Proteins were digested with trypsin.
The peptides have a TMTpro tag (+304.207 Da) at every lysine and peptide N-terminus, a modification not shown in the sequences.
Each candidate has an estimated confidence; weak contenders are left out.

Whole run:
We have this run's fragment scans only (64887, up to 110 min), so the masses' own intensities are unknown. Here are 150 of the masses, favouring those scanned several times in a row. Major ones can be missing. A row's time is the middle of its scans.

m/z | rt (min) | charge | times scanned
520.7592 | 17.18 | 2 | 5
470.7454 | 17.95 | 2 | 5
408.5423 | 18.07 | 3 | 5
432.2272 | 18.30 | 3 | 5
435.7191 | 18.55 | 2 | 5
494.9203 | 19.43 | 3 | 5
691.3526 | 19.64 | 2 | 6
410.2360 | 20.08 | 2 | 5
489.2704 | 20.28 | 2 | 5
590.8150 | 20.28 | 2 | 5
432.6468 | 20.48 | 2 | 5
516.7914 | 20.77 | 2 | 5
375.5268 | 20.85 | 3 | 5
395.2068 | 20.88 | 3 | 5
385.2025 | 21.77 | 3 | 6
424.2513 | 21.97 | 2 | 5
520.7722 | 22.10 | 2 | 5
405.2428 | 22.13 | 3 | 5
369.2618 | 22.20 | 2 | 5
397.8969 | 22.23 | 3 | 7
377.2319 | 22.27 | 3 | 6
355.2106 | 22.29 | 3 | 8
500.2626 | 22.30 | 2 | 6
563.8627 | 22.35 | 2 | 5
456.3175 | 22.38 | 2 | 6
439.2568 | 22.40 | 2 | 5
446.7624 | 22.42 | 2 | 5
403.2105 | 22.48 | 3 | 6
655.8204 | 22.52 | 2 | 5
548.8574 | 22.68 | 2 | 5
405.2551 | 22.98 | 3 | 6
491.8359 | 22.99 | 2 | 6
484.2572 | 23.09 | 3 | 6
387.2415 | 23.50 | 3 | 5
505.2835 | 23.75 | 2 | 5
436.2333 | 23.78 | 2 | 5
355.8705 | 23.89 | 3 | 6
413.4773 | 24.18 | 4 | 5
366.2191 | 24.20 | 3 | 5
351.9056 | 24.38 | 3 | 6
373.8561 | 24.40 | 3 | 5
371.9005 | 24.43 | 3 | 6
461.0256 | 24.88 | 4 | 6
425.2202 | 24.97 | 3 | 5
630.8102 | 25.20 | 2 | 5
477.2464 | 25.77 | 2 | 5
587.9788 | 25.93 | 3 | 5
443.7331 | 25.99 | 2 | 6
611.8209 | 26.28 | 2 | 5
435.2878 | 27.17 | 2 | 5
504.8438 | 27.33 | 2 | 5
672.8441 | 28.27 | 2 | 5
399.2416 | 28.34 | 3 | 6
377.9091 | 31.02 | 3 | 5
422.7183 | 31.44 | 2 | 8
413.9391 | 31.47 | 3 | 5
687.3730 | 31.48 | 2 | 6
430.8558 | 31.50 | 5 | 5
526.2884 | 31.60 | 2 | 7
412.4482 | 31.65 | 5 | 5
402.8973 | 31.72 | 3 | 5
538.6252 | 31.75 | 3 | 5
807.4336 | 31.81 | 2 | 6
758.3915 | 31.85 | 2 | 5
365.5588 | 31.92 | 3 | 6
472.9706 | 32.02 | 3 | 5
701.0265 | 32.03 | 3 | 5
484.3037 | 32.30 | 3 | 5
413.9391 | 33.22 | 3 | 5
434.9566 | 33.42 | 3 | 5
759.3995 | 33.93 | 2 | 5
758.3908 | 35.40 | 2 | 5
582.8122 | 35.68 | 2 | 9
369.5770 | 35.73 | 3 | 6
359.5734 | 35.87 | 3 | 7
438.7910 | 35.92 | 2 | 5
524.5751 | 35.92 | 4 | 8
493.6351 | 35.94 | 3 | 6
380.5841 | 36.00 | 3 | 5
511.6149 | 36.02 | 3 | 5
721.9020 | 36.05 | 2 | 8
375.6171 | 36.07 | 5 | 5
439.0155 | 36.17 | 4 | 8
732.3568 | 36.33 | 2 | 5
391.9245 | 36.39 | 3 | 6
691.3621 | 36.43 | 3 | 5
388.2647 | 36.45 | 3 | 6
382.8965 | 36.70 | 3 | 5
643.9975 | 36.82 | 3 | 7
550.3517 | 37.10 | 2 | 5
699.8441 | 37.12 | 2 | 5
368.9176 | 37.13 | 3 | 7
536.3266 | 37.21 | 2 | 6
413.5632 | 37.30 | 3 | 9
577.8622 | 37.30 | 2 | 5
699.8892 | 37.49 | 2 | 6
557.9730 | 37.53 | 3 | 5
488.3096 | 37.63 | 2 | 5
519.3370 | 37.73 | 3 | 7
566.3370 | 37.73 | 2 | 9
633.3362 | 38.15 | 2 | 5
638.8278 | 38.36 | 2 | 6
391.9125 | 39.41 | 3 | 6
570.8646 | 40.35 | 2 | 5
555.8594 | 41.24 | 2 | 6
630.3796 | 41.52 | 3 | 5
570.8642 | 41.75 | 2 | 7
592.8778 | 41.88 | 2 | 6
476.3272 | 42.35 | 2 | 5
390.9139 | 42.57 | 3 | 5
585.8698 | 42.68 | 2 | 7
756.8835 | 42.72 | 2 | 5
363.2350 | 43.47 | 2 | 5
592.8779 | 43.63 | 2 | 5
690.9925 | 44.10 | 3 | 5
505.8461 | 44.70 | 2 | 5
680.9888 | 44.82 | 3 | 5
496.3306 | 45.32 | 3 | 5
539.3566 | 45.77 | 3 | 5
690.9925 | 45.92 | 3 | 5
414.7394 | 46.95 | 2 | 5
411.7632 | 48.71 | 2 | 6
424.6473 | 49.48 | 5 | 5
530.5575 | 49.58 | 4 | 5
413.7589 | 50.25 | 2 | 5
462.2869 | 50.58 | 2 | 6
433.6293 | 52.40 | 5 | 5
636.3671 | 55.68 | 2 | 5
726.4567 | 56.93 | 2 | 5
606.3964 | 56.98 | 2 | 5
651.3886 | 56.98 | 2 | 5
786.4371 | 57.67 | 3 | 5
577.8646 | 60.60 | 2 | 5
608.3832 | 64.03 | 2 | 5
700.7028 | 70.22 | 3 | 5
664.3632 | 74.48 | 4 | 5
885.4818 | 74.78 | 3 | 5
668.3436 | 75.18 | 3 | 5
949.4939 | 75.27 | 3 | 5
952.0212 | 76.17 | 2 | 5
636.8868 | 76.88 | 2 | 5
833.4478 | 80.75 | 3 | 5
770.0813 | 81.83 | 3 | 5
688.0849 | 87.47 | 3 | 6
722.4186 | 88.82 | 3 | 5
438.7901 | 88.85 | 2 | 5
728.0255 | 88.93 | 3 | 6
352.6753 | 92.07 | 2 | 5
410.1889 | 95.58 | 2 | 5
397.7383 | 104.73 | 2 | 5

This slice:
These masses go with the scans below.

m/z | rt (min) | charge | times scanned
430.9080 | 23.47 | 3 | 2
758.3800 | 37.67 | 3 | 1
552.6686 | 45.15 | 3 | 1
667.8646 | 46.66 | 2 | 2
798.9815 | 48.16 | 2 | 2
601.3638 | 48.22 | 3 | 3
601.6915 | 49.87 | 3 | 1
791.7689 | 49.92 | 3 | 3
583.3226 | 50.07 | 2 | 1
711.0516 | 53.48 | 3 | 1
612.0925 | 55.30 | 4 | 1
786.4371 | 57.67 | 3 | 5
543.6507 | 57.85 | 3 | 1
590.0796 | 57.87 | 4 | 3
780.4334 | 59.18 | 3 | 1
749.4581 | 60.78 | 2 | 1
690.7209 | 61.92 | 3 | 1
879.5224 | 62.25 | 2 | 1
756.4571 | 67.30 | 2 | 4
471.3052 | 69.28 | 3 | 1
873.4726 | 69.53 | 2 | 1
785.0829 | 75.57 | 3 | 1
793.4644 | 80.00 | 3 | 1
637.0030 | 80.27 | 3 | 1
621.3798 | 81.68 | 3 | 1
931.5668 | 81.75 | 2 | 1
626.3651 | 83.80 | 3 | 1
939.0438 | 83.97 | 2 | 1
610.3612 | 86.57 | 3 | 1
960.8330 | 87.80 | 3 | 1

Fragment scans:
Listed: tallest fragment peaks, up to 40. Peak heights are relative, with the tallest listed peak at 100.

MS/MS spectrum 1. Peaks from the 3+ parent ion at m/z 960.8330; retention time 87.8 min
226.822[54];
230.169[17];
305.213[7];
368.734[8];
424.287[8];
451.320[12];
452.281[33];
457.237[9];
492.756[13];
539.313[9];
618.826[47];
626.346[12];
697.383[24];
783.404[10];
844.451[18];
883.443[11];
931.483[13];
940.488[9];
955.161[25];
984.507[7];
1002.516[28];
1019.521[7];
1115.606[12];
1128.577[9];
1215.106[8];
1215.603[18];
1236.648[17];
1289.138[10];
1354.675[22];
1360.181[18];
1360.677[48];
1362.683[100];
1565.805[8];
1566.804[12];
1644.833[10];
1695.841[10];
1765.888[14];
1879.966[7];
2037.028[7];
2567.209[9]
Best match: FSSAFSALAETLDNQEEREK, probability 99%
What each peak is:
* 305.21 = cleaved tag
* 368.73 = y(3)^2+
* 424.29 = a(1)
* 451.32 = y(1)
* 452.28 = b(1)
* 539.31 = b(2)
* 618.83 = y(7)^2+
* 626.35 = b(3)
* 697.38 = b(4)
* 783.40 = y(10)^2+
* 844.45 = b(5)
* 883.44 = y(12)^2+
* 931.48 = b(6)
* 955.16 = p-NH3^3+
* 984.51 = b(7)-H2O
* 1002.52 = b(7)
* 1115.61 = b(8)
* 1215.11 = y(19)^2+
* 1215.60 = b(19)^2+
* 1236.65 = y(7)
* 1565.81 = y(10)
* 1566.80 = y(10) M+1
* 1644.83 = b(13)
* 1765.89 = y(12)
* 2037.03 = y(15)

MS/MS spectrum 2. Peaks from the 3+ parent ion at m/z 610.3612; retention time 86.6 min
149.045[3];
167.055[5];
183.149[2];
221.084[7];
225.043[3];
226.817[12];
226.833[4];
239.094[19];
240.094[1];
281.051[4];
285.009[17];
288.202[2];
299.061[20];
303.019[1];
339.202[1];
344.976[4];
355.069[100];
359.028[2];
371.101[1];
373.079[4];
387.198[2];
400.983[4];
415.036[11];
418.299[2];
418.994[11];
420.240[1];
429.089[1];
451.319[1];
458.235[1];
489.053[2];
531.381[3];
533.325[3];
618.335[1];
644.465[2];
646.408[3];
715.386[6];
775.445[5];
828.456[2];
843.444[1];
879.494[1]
Best match: LLLLDEPTAGVDIR, probability 90%
What each peak is:
* 288.20 = y(2)
* 418.30 = b(1)
* 531.38 = b(2)
* 644.47 = b(3)
* 828.46 = y(8)
Probable second peptide in the scan: DLLEPLQPWGISR (3+), giving b(2) 533.33, y(5) 618.34, b(3) 646.41, y(6) 715.39, b(4) 775.45, y(7) 843.44

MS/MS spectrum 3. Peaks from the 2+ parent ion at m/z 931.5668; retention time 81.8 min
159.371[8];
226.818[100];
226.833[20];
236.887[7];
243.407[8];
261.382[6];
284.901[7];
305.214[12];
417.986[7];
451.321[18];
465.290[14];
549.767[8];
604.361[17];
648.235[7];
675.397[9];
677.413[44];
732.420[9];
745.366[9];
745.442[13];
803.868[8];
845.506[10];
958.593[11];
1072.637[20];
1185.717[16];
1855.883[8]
Best match: ALDAGILNIPEK, probability 99%
What each peak is:
* 305.21 = cleaved tag
* 451.32 = y(1)
* 604.36 = b(3)
* 675.40 = b(4)
* 677.41 = y(3)
* 732.42 = b(5)
* 845.51 = b(6)
* 958.59 = b(7)
* 1072.64 = b(8)
* 1185.72 = b(9)

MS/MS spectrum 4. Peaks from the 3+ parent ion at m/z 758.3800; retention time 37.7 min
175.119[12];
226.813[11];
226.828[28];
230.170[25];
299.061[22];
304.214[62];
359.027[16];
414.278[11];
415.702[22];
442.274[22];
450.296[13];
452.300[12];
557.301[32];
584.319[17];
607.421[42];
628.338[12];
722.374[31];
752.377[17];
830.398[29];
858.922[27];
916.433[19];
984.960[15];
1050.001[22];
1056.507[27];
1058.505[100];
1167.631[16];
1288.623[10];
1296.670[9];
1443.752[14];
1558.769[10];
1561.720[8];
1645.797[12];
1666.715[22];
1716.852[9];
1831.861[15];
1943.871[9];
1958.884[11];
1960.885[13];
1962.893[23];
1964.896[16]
Best match: HDASDFETNTEDKR, probability 99%
What each peak is:
* 175.12 = y(1)
* 304.21 = y(2)^2+
* 414.28 = a(1)
* 415.70 = b(5)^2+
* 442.27 = b(1)
* 557.30 = b(2)
* 584.32 = y(7)^2+
* 607.42 = y(2)
* 628.34 = b(3)
* 722.37 = y(9)^2+
* 752.38 = p-H2O^3+
* 830.40 = b(5)
* 858.92 = y(12)^2+
* 916.43 = y(13)^2+
* 1167.63 = y(7)
* 1296.67 = y(8)
* 1443.75 = y(9)
* 1558.77 = y(10)
* 1645.80 = y(11)
* 1666.72 = b(12)
* 1716.85 = y(12)
* 1831.86 = y(13)

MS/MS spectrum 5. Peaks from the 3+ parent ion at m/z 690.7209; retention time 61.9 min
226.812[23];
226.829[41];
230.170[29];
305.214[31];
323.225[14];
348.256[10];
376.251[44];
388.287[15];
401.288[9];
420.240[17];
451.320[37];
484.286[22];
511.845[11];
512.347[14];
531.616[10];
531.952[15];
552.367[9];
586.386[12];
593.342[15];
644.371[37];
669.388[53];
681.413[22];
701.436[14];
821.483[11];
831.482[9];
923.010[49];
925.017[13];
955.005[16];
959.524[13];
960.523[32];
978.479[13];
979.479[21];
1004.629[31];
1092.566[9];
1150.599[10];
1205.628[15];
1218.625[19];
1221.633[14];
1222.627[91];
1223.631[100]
Best match: DKDFAWM[+15.9949]TK, probability 90%
What each peak is:
* 305.21 = cleaved tag
* 420.24 = b(1)
* 451.32 = y(1)
* 484.29 = b(3)^2+
* 552.37 = y(2)
* 593.34 = b(5)^2+
* 669.39 = p-CH4SO^3+
* 821.48 = y(4)-CH4SO
* 1218.63 = y(7)

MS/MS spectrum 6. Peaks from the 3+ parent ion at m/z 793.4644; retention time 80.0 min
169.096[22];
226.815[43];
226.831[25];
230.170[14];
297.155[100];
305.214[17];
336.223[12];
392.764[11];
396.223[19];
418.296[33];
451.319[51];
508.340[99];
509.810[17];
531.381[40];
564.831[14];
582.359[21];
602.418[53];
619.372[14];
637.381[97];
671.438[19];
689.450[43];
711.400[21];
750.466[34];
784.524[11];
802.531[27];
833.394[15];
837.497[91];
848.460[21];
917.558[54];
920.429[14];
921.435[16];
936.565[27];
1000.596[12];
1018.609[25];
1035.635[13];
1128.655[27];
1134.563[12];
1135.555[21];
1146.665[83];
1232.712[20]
Best match: LIASLDTQPAQVSIEGK, probability 99%
What each peak is:
* 169.10 = internal-PA
* 297.16 = internal-QPA
* 305.21 = cleaved tag
* 396.22 = internal-PAQV
* 418.30 = b(1)
* 451.32 = y(1)
* 508.34 = y(2)
* 531.38 = b(2)
* 602.42 = b(3)
* 619.37 = y(3)-H2O
* 637.38 = y(3)
* 671.44 = b(4)-H2O
* 689.45 = b(4)
* 750.47 = y(4)
* 784.52 = b(5)-H2O
* 802.53 = b(5)
* 837.50 = y(5)
* 917.56 = b(6)
* 936.57 = y(6)
* 1000.60 = b(7)-H2O
* 1018.61 = b(7)
* 1128.66 = b(8)-H2O
* 1146.67 = b(8)
* 1232.71 = y(9)
Probable second peptide in the scan: YYSDSLTPAILHEMK (3+), giving y(2) 582.36, y(3) 711.40, b(4) 833.39, y(4) 848.46, b(5) 920.43, b(7) 1134.56

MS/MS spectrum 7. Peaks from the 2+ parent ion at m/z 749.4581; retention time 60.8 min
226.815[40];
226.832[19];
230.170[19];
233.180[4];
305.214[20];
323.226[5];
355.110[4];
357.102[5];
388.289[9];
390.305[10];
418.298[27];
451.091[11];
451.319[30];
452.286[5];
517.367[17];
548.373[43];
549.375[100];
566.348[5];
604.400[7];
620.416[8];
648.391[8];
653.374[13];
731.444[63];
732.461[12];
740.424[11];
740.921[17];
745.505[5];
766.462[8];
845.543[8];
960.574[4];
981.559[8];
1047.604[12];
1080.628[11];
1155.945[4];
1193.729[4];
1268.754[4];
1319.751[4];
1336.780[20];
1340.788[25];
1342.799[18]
Best match: IVSQISDK, probability 95%
What each peak is:
* 305.21 = cleaved tag
* 390.31 = a(1)
* 418.30 = b(1)
* 451.32 = y(1)
* 517.37 = b(2)
* 566.35 = y(2)
* 604.40 = b(3)
* 653.37 = y(3)
* 732.46 = b(4)
* 766.46 = y(4)
* 845.54 = b(5)
* 981.56 = y(6)
* 1047.60 = b(7)
* 1080.63 = y(7)

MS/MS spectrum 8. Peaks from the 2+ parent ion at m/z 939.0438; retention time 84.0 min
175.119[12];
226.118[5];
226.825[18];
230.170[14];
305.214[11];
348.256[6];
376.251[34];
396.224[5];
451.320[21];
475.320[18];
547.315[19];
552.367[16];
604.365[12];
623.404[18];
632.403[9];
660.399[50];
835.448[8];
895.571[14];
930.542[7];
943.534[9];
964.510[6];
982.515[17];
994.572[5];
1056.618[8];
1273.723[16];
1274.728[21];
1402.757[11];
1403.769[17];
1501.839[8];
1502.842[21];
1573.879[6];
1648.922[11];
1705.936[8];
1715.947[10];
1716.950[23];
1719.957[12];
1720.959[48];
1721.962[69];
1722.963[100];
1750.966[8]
Best match: AVEGSSFPQVALLVR, probability 90%
What each peak is:
* 175.12 = y(1)
* 305.21 = cleaved tag
* 348.26 = a(1)
* 376.25 = b(1)
* 396.22 = internal-PQVA
* 475.32 = b(2)
* 604.37 = b(3)
* 835.45 = b(6)
* 895.57 = y(8)
* 964.51 = b(7)-H2O
* 982.52 = b(7)
* 1273.72 = y(12)
* 1274.73 = y(12) M+1
* 1402.76 = y(13)
* 1403.77 = y(13) M+1
* 1501.84 = y(14)

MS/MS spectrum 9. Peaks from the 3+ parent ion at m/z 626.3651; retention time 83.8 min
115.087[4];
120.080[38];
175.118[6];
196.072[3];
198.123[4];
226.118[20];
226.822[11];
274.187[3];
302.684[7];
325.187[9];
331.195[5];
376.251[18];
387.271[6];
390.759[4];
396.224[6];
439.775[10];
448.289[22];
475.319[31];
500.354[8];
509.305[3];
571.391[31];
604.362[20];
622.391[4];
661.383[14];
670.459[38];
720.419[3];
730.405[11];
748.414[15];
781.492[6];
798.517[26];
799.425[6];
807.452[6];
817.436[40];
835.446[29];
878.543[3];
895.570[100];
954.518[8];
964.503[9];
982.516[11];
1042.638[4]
Same neutral mass as scan 8, at another charge and at about the same time. The peaks in common include that scan's b(1), b(2), b(3), b(6), b(7), y(1) and y(8).
Best match: AVEGSSFPQVALLVR, probability 99%
What each peak is:
* 120.08 = Imm-F
* 175.12 = y(1)
* 198.12 = internal-PQ-CO
* 226.12 = internal-PQ
* 274.19 = y(2)
* 325.19 = internal-PQV
* 376.25 = b(1)
* 387.27 = y(3)
* 396.22 = internal-PQVA
* 439.78 = y(8)-NH3^2+
* 448.29 = y(8)^2+
* 475.32 = b(2)
* 500.35 = y(4)
* 509.31 = internal-PQVAL
* 571.39 = y(5)
* 604.36 = b(3)
* 622.39 = internal-PQVALL
* 661.38 = b(4)
* 670.46 = y(6)
* 720.42 = a(5)
* 730.41 = b(5)-H2O
* 748.41 = b(5)
* 781.49 = y(7)-NH3
* 798.52 = y(7)
* 807.45 = a(6)
* 817.44 = b(6)-H2O
* 835.45 = b(6)
* 878.54 = y(8)-NH3
* 895.57 = y(8)
* 954.52 = a(7)
* 964.50 = b(7)-H2O
* 982.52 = b(7)
* 1042.64 = y(9)

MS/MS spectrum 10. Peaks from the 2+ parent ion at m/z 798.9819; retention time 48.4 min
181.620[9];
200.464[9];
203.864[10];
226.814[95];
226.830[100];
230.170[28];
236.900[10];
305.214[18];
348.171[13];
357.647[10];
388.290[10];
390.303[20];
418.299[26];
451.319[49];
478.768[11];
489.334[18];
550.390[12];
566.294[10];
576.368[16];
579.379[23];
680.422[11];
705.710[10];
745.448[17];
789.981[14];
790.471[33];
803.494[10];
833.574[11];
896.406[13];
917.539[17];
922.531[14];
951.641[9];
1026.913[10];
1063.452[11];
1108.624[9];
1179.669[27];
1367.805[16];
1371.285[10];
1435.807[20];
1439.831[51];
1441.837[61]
Best match: IASVQNTQK, probability 99%
What each peak is:
* 305.21 = cleaved tag
* 390.30 = a(1)
* 418.30 = b(1)
* 451.32 = y(1)
* 489.33 = b(2)
* 576.37 = b(3)
* 579.38 = y(2)
* 680.42 = y(3)
* 789.98 = p-H2O^2+
* 790.47 = p-NH3^2+
* 803.49 = b(5)
* 917.54 = b(6)
* 922.53 = y(5)
* 1108.62 = y(7)
* 1179.67 = y(8)

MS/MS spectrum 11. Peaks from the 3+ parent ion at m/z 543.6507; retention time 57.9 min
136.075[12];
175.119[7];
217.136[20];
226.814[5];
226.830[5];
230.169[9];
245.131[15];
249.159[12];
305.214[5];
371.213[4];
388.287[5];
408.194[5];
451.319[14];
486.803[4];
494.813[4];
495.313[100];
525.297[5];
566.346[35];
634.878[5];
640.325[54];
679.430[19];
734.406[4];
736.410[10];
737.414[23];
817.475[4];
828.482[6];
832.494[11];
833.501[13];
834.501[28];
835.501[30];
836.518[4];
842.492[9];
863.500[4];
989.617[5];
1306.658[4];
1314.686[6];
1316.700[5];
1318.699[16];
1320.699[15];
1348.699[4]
Best match: GYDPVKWR, probability 98%
What each peak is:
* 136.08 = Imm-Y
* 175.12 = y(1)
* 305.21 = cleaved tag
* 486.80 = y(5)-NH3^2+
* 495.31 = y(5)^2+
* 525.30 = b(2)
* 634.88 = b(6)^2+
* 640.33 = b(3)
* 989.62 = y(5)

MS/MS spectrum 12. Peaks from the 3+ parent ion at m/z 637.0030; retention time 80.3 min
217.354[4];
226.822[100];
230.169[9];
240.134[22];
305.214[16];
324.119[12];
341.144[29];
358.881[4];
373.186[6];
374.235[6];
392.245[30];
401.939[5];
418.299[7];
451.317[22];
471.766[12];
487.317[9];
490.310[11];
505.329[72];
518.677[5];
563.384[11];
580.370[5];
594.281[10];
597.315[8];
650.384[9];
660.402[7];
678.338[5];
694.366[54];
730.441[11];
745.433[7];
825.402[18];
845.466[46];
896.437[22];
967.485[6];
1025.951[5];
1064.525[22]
Best match: SLPQDPAAMPFQFR, probability 99%
What each peak is:
* 240.13 = internal-PAA
* 305.21 = cleaved tag
* 341.14 = internal-PQD
* 373.19 = internal-PFQ
* 392.25 = b(1)
* 487.32 = b(2)-H2O
* 505.33 = b(2)
* 597.32 = y(4)
* 694.37 = y(5)
* 730.44 = b(4)
* 825.40 = y(6)
* 845.47 = b(5)
* 896.44 = y(7)
* 967.49 = y(8)
* 1064.53 = y(9)

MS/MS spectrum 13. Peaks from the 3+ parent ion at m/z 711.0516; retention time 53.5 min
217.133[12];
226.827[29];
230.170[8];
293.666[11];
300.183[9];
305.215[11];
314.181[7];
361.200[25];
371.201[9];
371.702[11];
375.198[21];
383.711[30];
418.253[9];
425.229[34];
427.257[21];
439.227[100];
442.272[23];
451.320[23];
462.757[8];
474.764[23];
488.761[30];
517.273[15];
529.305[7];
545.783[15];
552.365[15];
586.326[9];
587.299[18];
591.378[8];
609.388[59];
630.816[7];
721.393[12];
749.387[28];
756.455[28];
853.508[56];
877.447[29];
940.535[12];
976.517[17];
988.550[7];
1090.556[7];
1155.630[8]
Best match: HSGYQVGGTSPFGTK, probability 99%
What each peak is:
* 293.67 = b(3)^2+
* 305.22 = cleaved tag
* 375.20 = b(4)^2+
* 418.25 = y(5)-H2O^2+
* 427.26 = y(5)^2+
* 439.23 = b(5)^2+
* 442.27 = b(1)
* 451.32 = y(1)
* 488.76 = b(6)^2+
* 517.27 = b(7)^2+
* 529.31 = b(2)
* 545.78 = b(8)^2+
* 552.37 = y(2)
* 586.33 = b(3)
* 587.30 = b(9)-H2O^2+
* 591.38 = y(3)-H2O
* 609.39 = y(3)
* 630.82 = b(10)-H2O^2+
* 721.39 = a(4)
* 749.39 = b(4)
* 756.46 = y(4)
* 853.51 = y(5)
* 877.45 = b(5)
* 940.54 = y(6)
* 976.52 = b(6)
* 1090.56 = b(8)
* 1155.63 = y(9)

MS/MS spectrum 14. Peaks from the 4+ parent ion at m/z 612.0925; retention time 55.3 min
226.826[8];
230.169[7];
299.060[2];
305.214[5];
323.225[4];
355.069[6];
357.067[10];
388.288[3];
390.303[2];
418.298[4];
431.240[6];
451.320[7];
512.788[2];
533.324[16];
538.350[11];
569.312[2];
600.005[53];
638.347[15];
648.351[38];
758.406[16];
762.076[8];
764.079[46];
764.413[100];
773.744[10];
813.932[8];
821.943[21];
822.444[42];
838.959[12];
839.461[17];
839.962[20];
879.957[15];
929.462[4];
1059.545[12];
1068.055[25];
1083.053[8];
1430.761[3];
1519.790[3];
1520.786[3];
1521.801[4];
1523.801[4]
Best match: LDDGRIYQRPFGGQSK, probability 99%
What each peak is:
* 305.21 = cleaved tag
* 390.30 = a(1)
* 418.30 = b(1)
* 431.24 = b(5)^2+
* 451.32 = y(1)
* 512.79 = y(7)^2+
* 533.32 = b(2)
* 538.35 = y(2)
* 569.31 = b(7)^2+
* 600.01 = y(13)^3+
* 638.35 = y(14)^3+
* 648.35 = b(3)

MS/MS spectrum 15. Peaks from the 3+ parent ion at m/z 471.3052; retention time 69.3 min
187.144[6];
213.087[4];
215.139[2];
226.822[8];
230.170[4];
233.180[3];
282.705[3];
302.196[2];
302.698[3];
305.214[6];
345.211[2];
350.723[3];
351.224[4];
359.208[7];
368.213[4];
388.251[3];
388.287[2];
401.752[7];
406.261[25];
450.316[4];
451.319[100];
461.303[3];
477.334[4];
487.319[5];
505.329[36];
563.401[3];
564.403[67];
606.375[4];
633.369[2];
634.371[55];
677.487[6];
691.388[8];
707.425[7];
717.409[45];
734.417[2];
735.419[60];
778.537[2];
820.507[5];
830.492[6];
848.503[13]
Best match: TVETLLK, probability 98%
What each peak is:
* 187.14 = internal-TL-CO
* 215.14 = internal-TL
* 282.71 = y(2)^2+
* 305.21 = cleaved tag
* 406.26 = b(1)
* 451.32 = y(1)
* 477.33 = a(2)
* 487.32 = b(2)-H2O
* 505.33 = b(2)
* 564.40 = y(2)
* 606.38 = a(3)
* 634.37 = b(3)
* 677.49 = y(3)
* 707.43 = a(4)
* 717.41 = b(4)-H2O
* 735.42 = b(4)
* 778.54 = y(4)
* 820.51 = a(5)
* 830.49 = b(5)-H2O
* 848.50 = b(5)

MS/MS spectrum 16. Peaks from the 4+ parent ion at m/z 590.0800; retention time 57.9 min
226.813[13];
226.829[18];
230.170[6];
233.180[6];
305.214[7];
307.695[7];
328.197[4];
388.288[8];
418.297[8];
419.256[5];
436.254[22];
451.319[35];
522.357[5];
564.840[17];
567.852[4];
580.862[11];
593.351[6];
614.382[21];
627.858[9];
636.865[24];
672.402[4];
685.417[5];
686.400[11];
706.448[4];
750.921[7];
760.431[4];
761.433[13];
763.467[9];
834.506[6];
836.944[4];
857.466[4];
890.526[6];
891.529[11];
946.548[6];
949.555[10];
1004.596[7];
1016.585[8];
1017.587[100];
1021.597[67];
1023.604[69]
Best match: MPYKGSVEN[+0.9840]GAYK, probability 95%
What each peak is:
* 305.21 = cleaved tag
* 307.70 = y(2)^2+
* 436.25 = b(1)
* 451.32 = y(1)
* 564.84 = b(4)^2+
* 593.35 = b(5)^2+
* 614.38 = y(2)
* 627.86 = b(6)-H2O^2+
* 636.87 = b(6)^2+
* 685.42 = y(3)
* 686.40 = b(7)^2+
* 750.92 = b(8)^2+
* 836.94 = b(10)^2+
* 857.47 = y(5)

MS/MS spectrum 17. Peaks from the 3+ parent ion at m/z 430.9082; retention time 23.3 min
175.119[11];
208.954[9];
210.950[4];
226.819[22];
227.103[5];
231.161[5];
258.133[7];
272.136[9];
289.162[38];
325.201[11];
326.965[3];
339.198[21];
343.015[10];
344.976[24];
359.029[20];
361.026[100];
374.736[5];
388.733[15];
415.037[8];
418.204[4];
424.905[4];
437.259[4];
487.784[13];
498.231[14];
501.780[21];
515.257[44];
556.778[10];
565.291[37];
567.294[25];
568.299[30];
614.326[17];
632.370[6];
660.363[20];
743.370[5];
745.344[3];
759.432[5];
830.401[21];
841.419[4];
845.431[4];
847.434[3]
Best match: RSEVPENR, probability 99%
What each peak is:
* 175.12 = y(1)
* 227.10 = internal-PE
* 231.16 = b(1)^2+
* 258.13 = y(4)^2+
* 272.14 = y(2)-NH3
* 289.16 = y(2)
* 339.20 = b(3)^2+
* 388.73 = b(4)^2+
* 418.20 = y(3)
* 424.91 = p-H2O^3+
* 437.26 = b(5)^2+
* 498.23 = y(4)-NH3
* 501.78 = b(6)^2+
* 515.26 = y(4)
* 614.33 = y(5)
* 660.36 = b(3)-NH3
* 743.37 = y(6)
* 759.43 = b(4)-NH3
* 830.40 = y(7)

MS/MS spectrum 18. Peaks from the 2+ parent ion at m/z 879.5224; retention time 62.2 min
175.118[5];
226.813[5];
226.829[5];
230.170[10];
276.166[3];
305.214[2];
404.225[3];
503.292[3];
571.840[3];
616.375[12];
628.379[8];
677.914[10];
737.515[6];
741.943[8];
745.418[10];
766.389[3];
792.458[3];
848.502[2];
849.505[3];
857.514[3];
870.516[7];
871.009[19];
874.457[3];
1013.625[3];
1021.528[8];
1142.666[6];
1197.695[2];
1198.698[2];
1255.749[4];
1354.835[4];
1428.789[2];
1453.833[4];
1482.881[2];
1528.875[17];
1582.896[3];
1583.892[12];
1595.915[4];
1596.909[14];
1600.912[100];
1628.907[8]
Best match: KFEELVQTR, probability 99%
What each peak is:
* 175.12 = y(1)
* 276.17 = y(2)
* 305.21 = cleaved tag
* 404.23 = y(3)
* 503.29 = y(4)
* 571.84 = b(4)^2+
* 616.38 = y(5)
* 628.38 = b(5)^2+
* 677.91 = b(6)^2+
* 737.52 = b(1)
* 741.94 = b(7)^2+
* 745.42 = y(6)
* 870.52 = p-H2O^2+
* 871.01 = p-NH3^2+
* 874.46 = y(7)
* 1013.63 = b(3)
* 1021.53 = y(8)
* 1142.67 = b(4)
* 1255.75 = b(5)
* 1482.88 = b(7)

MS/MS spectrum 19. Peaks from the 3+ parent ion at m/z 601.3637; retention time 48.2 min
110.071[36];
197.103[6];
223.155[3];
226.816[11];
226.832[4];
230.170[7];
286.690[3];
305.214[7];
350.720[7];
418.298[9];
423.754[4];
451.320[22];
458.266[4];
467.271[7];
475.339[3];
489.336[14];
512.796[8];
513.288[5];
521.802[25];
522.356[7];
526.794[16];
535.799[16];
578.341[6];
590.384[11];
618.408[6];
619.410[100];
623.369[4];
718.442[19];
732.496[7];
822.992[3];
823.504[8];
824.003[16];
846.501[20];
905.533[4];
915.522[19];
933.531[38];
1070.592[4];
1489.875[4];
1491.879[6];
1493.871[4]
Best match: LATQQSHIPAK, probability 99%
What each peak is:
* 110.07 = Imm-H
* 305.21 = cleaved tag
* 418.30 = b(1)
* 451.32 = y(1)
* 489.34 = b(2)
* 522.36 = y(2)
* 526.79 = b(7)-H2O^2+
* 535.80 = b(7)^2+
* 590.38 = b(3)
* 619.41 = y(3)
* 718.44 = b(4)
* 732.50 = y(4)
* 846.50 = b(5)
* 905.53 = a(6)
* 915.52 = b(6)-H2O
* 933.53 = b(6)
* 1070.59 = b(7)

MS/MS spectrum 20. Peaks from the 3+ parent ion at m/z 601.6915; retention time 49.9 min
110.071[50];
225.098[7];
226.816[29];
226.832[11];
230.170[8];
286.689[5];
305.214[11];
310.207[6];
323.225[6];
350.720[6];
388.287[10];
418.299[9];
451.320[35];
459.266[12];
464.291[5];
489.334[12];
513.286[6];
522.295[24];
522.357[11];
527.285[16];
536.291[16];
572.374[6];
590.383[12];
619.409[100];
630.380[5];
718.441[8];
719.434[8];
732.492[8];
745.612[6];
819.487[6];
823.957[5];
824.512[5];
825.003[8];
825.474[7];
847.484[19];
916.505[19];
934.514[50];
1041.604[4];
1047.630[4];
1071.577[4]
Compared with scan 19, this peptide measures about 0.98 Da heavier. Shared peaks include scan 19's b(1), b(2), b(3), b(4), y(1), y(2), y(3) and y(4). Moved by the same mass, divided by the ion's charge: that scan's b(5) to 847.48, b(6) to 934.51, b(7) to 1071.58, b(7)^2+ to 536.29.
Best match: LATQQ[+0.9840]SHIPAK, probability 80%; or LATQ[+0.9840]QSHIPAK, probability 20%
Localization is not certain.
What each peak is (best match):
* 110.07 = Imm-H
* 225.10 = internal-SH
* 305.21 = cleaved tag
* 310.21 = y(3)^2+
* 418.30 = b(1)
* 451.32 = y(1)
* 489.33 = b(2)
* 522.36 = y(2)
* 527.29 = b(7)-H2O^2+
* 536.29 = b(7)^2+
* 572.37 = b(3)-H2O
* 590.38 = b(3)
* 619.41 = y(3)
* 718.44 = b(4)
* 732.49 = y(4)
* 819.49 = a(5)
* 847.48 = b(5)
* 916.51 = b(6)-H2O
* 934.51 = b(6)
* 1071.58 = b(7)

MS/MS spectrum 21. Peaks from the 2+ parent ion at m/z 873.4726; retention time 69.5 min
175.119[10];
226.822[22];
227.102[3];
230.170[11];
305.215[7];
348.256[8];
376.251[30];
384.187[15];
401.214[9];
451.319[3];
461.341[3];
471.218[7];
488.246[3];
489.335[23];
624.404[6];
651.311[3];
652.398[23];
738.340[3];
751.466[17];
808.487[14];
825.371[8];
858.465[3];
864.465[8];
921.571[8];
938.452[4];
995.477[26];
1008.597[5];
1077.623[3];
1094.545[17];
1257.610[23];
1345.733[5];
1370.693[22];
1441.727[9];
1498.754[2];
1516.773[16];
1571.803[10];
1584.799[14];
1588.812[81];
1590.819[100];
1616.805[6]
Best match: ALYVGISSYSPER, probability 99%
What each peak is:
* 175.12 = y(1)
* 227.10 = internal-PE
* 305.22 = cleaved tag
* 348.26 = a(1)
* 376.25 = b(1)
* 384.19 = y(3)-NH3
* 401.21 = y(3)
* 461.34 = a(2)
* 471.22 = y(4)-NH3
* 488.25 = y(4)
* 489.34 = b(2)
* 624.40 = a(3)
* 651.31 = y(5)
* 652.40 = b(3)
* 738.34 = y(6)
* 751.47 = b(4)
* 808.49 = b(5)
* 825.37 = y(7)
* 864.47 = p-H2O^2+
* 921.57 = b(6)
* 938.45 = y(8)
* 995.48 = y(9)
* 1008.60 = b(7)
* 1077.62 = b(8)-H2O
* 1094.55 = y(10)
* 1257.61 = y(11)
* 1345.73 = b(10)
* 1370.69 = y(12)

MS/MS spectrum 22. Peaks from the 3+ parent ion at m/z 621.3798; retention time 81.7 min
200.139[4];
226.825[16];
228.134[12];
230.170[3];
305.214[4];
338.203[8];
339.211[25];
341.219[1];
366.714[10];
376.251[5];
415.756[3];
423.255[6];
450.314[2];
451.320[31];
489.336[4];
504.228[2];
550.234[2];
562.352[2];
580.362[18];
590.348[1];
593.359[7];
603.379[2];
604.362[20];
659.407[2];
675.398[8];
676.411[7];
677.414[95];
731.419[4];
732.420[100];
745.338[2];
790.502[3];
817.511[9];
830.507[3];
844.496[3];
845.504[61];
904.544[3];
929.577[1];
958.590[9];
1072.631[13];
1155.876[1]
Same neutral mass as scan 3, in a different charge state and at about the same time. The peaks in common include that scan's b(3), b(4), b(5), b(6), b(7), b(8), y(1) and y(3).
Best match: ALDAGILNIPEK, probability 99%
What each peak is:
* 200.14 = internal-LN-CO
* 228.13 = internal-LN
* 305.21 = cleaved tag
* 339.21 = y(3)^2+
* 341.22 = internal-ILN
* 376.25 = b(1)
* 451.32 = y(1)
* 489.34 = b(2)
* 562.35 = y(2)-H2O
* 580.36 = y(2)
* 604.36 = b(3)
* 659.41 = y(3)-H2O
* 675.40 = b(4)
* 677.41 = y(3)
* 732.42 = b(5)
* 790.50 = y(4)
* 817.51 = a(6)
* 845.50 = b(6)
* 904.54 = y(5)
* 958.59 = b(7)
* 1072.63 = b(8)

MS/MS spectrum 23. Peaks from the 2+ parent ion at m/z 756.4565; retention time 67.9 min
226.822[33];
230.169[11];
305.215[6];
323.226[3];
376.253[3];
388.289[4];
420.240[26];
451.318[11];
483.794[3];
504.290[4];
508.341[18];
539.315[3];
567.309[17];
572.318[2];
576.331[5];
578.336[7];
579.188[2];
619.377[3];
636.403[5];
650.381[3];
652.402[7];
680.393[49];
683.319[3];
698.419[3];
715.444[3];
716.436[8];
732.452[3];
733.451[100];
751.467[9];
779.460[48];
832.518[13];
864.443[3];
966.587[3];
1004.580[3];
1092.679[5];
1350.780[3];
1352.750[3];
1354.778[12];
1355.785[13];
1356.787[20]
Best match: N[+0.9840]FLVPQGK, probability 99%
What each peak is:
* 305.22 = cleaved tag
* 420.24 = b(1)
* 451.32 = y(1)
* 508.34 = y(2)
* 539.32 = a(2)
* 567.31 = b(2)
* 619.38 = y(3)-NH3
* 636.40 = y(3)
* 652.40 = a(3)
* 680.39 = b(3)
* 715.44 = y(4)-H2O
* 716.44 = y(4)-NH3
* 733.45 = y(4)
* 751.47 = a(4)
* 779.46 = b(4)
* 832.52 = y(5)
* 1004.58 = b(6)
* 1092.68 = y(7)

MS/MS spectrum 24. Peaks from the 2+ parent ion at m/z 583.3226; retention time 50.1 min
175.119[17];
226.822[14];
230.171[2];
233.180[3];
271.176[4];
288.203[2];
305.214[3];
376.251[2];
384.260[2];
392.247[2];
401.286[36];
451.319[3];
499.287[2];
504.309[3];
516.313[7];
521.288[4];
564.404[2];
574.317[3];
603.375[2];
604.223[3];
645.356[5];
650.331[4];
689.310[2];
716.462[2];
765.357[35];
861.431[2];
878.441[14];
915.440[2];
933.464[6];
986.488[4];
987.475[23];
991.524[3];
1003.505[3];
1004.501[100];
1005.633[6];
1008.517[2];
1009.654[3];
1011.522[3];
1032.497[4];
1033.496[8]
Best match: SEEDLLR, probability 99%
What each peak is:
* 175.12 = y(1)
* 271.18 = y(2)-NH3
* 288.20 = y(2)
* 305.21 = cleaved tag
* 384.26 = y(3)-NH3
* 392.25 = b(1)
* 401.29 = y(3)
* 499.29 = y(4)-NH3
* 516.31 = y(4)
* 521.29 = b(2)
* 574.32 = p-H2O^2+
* 645.36 = y(5)
* 650.33 = b(3)
* 765.36 = b(4)
* 878.44 = b(5)
* 991.52 = b(6)

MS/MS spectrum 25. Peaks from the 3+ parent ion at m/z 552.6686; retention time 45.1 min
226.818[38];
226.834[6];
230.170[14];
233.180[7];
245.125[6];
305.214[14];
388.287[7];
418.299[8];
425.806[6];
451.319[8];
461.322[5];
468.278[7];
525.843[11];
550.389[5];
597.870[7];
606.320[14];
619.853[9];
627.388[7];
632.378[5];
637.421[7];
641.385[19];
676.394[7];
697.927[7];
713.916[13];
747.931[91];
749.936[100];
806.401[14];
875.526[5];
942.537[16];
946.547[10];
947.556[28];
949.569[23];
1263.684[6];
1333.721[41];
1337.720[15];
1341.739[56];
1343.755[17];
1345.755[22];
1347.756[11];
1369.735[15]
Best match: LKAESGSLSR, probability 99%
What each peak is:
* 245.13 = y(2)-NH3
* 305.21 = cleaved tag
* 418.30 = b(1)
* 425.81 = b(2)^2+
* 461.32 = b(3)^2+
* 525.84 = b(4)^2+
* 597.87 = b(6)^2+
* 606.32 = y(6)
* 619.85 = y(9)^2+
* 632.38 = b(7)-H2O^2+
* 641.39 = b(7)^2+
* 697.93 = b(8)^2+
* 806.40 = y(8)

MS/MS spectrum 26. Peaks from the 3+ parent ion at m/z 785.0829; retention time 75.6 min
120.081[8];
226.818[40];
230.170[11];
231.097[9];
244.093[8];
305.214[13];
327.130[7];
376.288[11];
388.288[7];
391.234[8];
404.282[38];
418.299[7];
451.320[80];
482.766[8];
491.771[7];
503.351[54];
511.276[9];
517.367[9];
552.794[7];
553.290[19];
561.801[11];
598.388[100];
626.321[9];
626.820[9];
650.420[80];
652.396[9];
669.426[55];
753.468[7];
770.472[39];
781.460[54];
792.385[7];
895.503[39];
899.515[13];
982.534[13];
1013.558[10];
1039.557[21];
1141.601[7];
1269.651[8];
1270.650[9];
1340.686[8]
Best match: VVFMNSGTEANETAFK, probability 99%
What each peak is:
* 120.08 = Imm-F
* 231.10 = internal-TE
* 244.09 = internal-NE
* 305.21 = cleaved tag
* 376.29 = a(1)
* 404.28 = b(1)
* 451.32 = y(1)
* 503.35 = b(2)
* 598.39 = y(2)
* 650.42 = b(3)
* 652.40 = y(3)-NH3
* 669.43 = y(3)
* 753.47 = a(4)
* 770.47 = y(4)
* 781.46 = b(4)
* 895.50 = b(5)
* 899.52 = y(5)
* 982.53 = b(6)
* 1013.56 = y(6)
* 1039.56 = b(7)
* 1269.65 = b(9)
* 1270.65 = b(9) M+1
* 1340.69 = b(10)

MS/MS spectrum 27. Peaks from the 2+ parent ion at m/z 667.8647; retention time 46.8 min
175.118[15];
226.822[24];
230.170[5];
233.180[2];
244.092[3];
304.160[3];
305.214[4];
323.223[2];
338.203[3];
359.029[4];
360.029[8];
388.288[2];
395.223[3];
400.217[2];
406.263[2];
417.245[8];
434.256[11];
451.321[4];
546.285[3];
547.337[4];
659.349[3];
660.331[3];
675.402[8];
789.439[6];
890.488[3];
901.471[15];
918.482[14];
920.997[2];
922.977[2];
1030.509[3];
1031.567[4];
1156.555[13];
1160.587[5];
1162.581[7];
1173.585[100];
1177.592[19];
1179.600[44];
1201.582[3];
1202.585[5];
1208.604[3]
Best match: ELQNEIER, probability 99%
What each peak is:
* 175.12 = y(1)
* 304.16 = y(2)
* 305.21 = cleaved tag
* 400.22 = y(3)-NH3
* 406.26 = a(1)
* 417.25 = y(3)
* 434.26 = b(1)
* 546.29 = y(4)
* 547.34 = b(2)
* 659.35 = p-NH3^2+
* 660.33 = y(5)
* 675.40 = b(3)
* 789.44 = b(4)
* 890.49 = a(5)
* 901.47 = y(7)
* 918.48 = b(5)
* 1031.57 = b(6)

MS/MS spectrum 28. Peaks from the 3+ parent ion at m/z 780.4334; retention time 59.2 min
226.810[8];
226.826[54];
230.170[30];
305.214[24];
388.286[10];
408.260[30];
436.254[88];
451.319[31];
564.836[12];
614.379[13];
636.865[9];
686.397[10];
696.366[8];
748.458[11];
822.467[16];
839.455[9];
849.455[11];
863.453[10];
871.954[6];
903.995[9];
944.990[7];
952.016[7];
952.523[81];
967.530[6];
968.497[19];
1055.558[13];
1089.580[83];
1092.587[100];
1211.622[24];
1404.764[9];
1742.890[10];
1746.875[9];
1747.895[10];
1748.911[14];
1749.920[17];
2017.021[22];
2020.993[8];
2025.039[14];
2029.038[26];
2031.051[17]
Compared with scan 16, the neutral mass is about 18.01 Da lighter. Recurring here: scan 16's b(1), b(4)^2+, b(6)^2+, b(7)^2+, y(1) and y(2). Moved by the same mass: scan 16's y(5) to 839.46.
Best match: MPYKGSVEN[-17.0265]GAYK, probability 70%
What each peak is:
* 305.21 = cleaved tag
* 408.26 = a(1)
* 436.25 = b(1)
* 451.32 = y(1)
* 564.84 = b(4)^2+
* 614.38 = y(2)
* 636.87 = b(6)^2+
* 686.40 = b(7)^2+
* 696.37 = b(3)
* 822.47 = y(10)^2+
* 839.46 = y(5)
* 863.45 = b(11)^2+
* 904.00 = y(11)^2+
* 944.99 = b(12)^2+
* 952.52 = y(12)^2+
* 968.50 = y(6)
* 1211.62 = y(9)

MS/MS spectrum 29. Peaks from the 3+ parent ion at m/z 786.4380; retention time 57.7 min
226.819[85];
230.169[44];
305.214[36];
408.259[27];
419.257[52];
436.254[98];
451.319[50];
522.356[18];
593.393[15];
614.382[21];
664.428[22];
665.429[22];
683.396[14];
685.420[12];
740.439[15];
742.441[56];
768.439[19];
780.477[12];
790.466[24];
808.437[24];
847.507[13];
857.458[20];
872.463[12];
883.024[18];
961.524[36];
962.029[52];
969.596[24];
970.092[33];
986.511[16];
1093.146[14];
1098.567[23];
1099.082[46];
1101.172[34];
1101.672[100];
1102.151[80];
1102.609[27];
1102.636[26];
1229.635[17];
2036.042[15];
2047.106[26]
The same neutral mass as scan 16, at another charge and at about the same time. Recurring here: scan 16's b(1), y(1), y(2) and y(3).
Best match: MPYKGSVEN[+0.9840]GAYK, probability 99%
What each peak is:
* 305.21 = cleaved tag
* 408.26 = a(1)
* 436.25 = b(1)
* 451.32 = y(1)
* 614.38 = y(2)
* 685.42 = y(3)
* 742.44 = y(4)
* 808.44 = b(9)^2+
* 872.46 = b(11)^2+
* 961.52 = y(12)^2+
* 962.03 = y(12)^2+ M+1
* 986.51 = y(6)
* 1229.64 = y(9)

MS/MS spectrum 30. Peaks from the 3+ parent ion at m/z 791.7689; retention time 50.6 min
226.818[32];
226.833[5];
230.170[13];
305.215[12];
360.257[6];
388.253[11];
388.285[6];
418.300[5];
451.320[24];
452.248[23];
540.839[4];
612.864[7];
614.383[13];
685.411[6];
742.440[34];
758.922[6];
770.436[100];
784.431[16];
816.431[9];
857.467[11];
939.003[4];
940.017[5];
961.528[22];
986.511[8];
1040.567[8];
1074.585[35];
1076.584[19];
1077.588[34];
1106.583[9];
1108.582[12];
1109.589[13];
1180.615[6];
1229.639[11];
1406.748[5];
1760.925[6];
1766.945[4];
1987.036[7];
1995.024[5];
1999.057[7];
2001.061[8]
Relative to scan 29, this peptide measures about 15.99 Da heavier. Shared peaks include scan 29's y(1), y(2), y(4), y(6), y(9) and y(12)^2+. Shifted by that mass, divided by the ion's charge: scan 29's b(1) to 452.25, b(9)^2+ to 816.43.
Best match: M[+15.9949]PYKGSVEN[+0.9840]GAYK, probability 99%
What each peak is:
* 305.22 = cleaved tag
* 451.32 = y(1)
* 452.25 = b(1)
* 614.38 = y(2)
* 742.44 = y(4)
* 758.92 = b(8)^2+
* 770.44 = p-CH4SO^3+
* 816.43 = b(9)^2+
* 857.47 = y(5)
* 961.53 = y(12)^2+
* 986.51 = y(6)
* 1229.64 = y(9)

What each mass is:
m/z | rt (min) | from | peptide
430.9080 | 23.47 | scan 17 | RSEVPENR
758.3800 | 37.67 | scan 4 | HDASDFETNTEDKR
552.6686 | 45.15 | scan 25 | LKAESGSLSR
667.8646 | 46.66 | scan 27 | ELQNEIER
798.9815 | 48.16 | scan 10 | IASVQNTQK
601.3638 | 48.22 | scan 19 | LATQQSHIPAK
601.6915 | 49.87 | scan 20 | LATQQ[+0.9840]SHIPAK (site uncertain)
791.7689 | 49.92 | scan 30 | M[+15.9949]PYKGSVEN[+0.9840]GAYK
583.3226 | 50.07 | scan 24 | SEEDLLR
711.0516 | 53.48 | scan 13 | HSGYQVGGTSPFGTK
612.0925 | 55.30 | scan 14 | LDDGRIYQRPFGGQSK
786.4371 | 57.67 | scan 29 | MPYKGSVEN[+0.9840]GAYK
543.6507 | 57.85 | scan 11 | GYDPVKWR
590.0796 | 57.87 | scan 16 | MPYKGSVEN[+0.9840]GAYK
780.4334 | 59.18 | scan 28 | MPYKGSVEN[-17.0265]GAYK (uncertain)
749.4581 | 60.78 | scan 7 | IVSQISDK
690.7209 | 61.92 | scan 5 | DKDFAWM[+15.9949]TK
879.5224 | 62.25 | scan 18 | KFEELVQTR
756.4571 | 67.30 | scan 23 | N[+0.9840]FLVPQGK
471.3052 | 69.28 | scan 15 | TVETLLK
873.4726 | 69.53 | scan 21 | ALYVGISSYSPER
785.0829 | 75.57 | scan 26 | VVFMNSGTEANETAFK
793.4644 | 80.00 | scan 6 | LIASLDTQPAQVSIEGK
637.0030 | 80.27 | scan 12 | SLPQDPAAMPFQFR
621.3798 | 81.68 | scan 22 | ALDAGILNIPEK
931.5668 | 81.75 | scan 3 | ALDAGILNIPEK
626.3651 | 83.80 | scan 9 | AVEGSSFPQVALLVR
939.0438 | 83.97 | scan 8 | AVEGSSFPQVALLVR
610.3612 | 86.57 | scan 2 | LLLLDEPTAGVDIR
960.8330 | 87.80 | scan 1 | FSSAFSALAETLDNQEEREK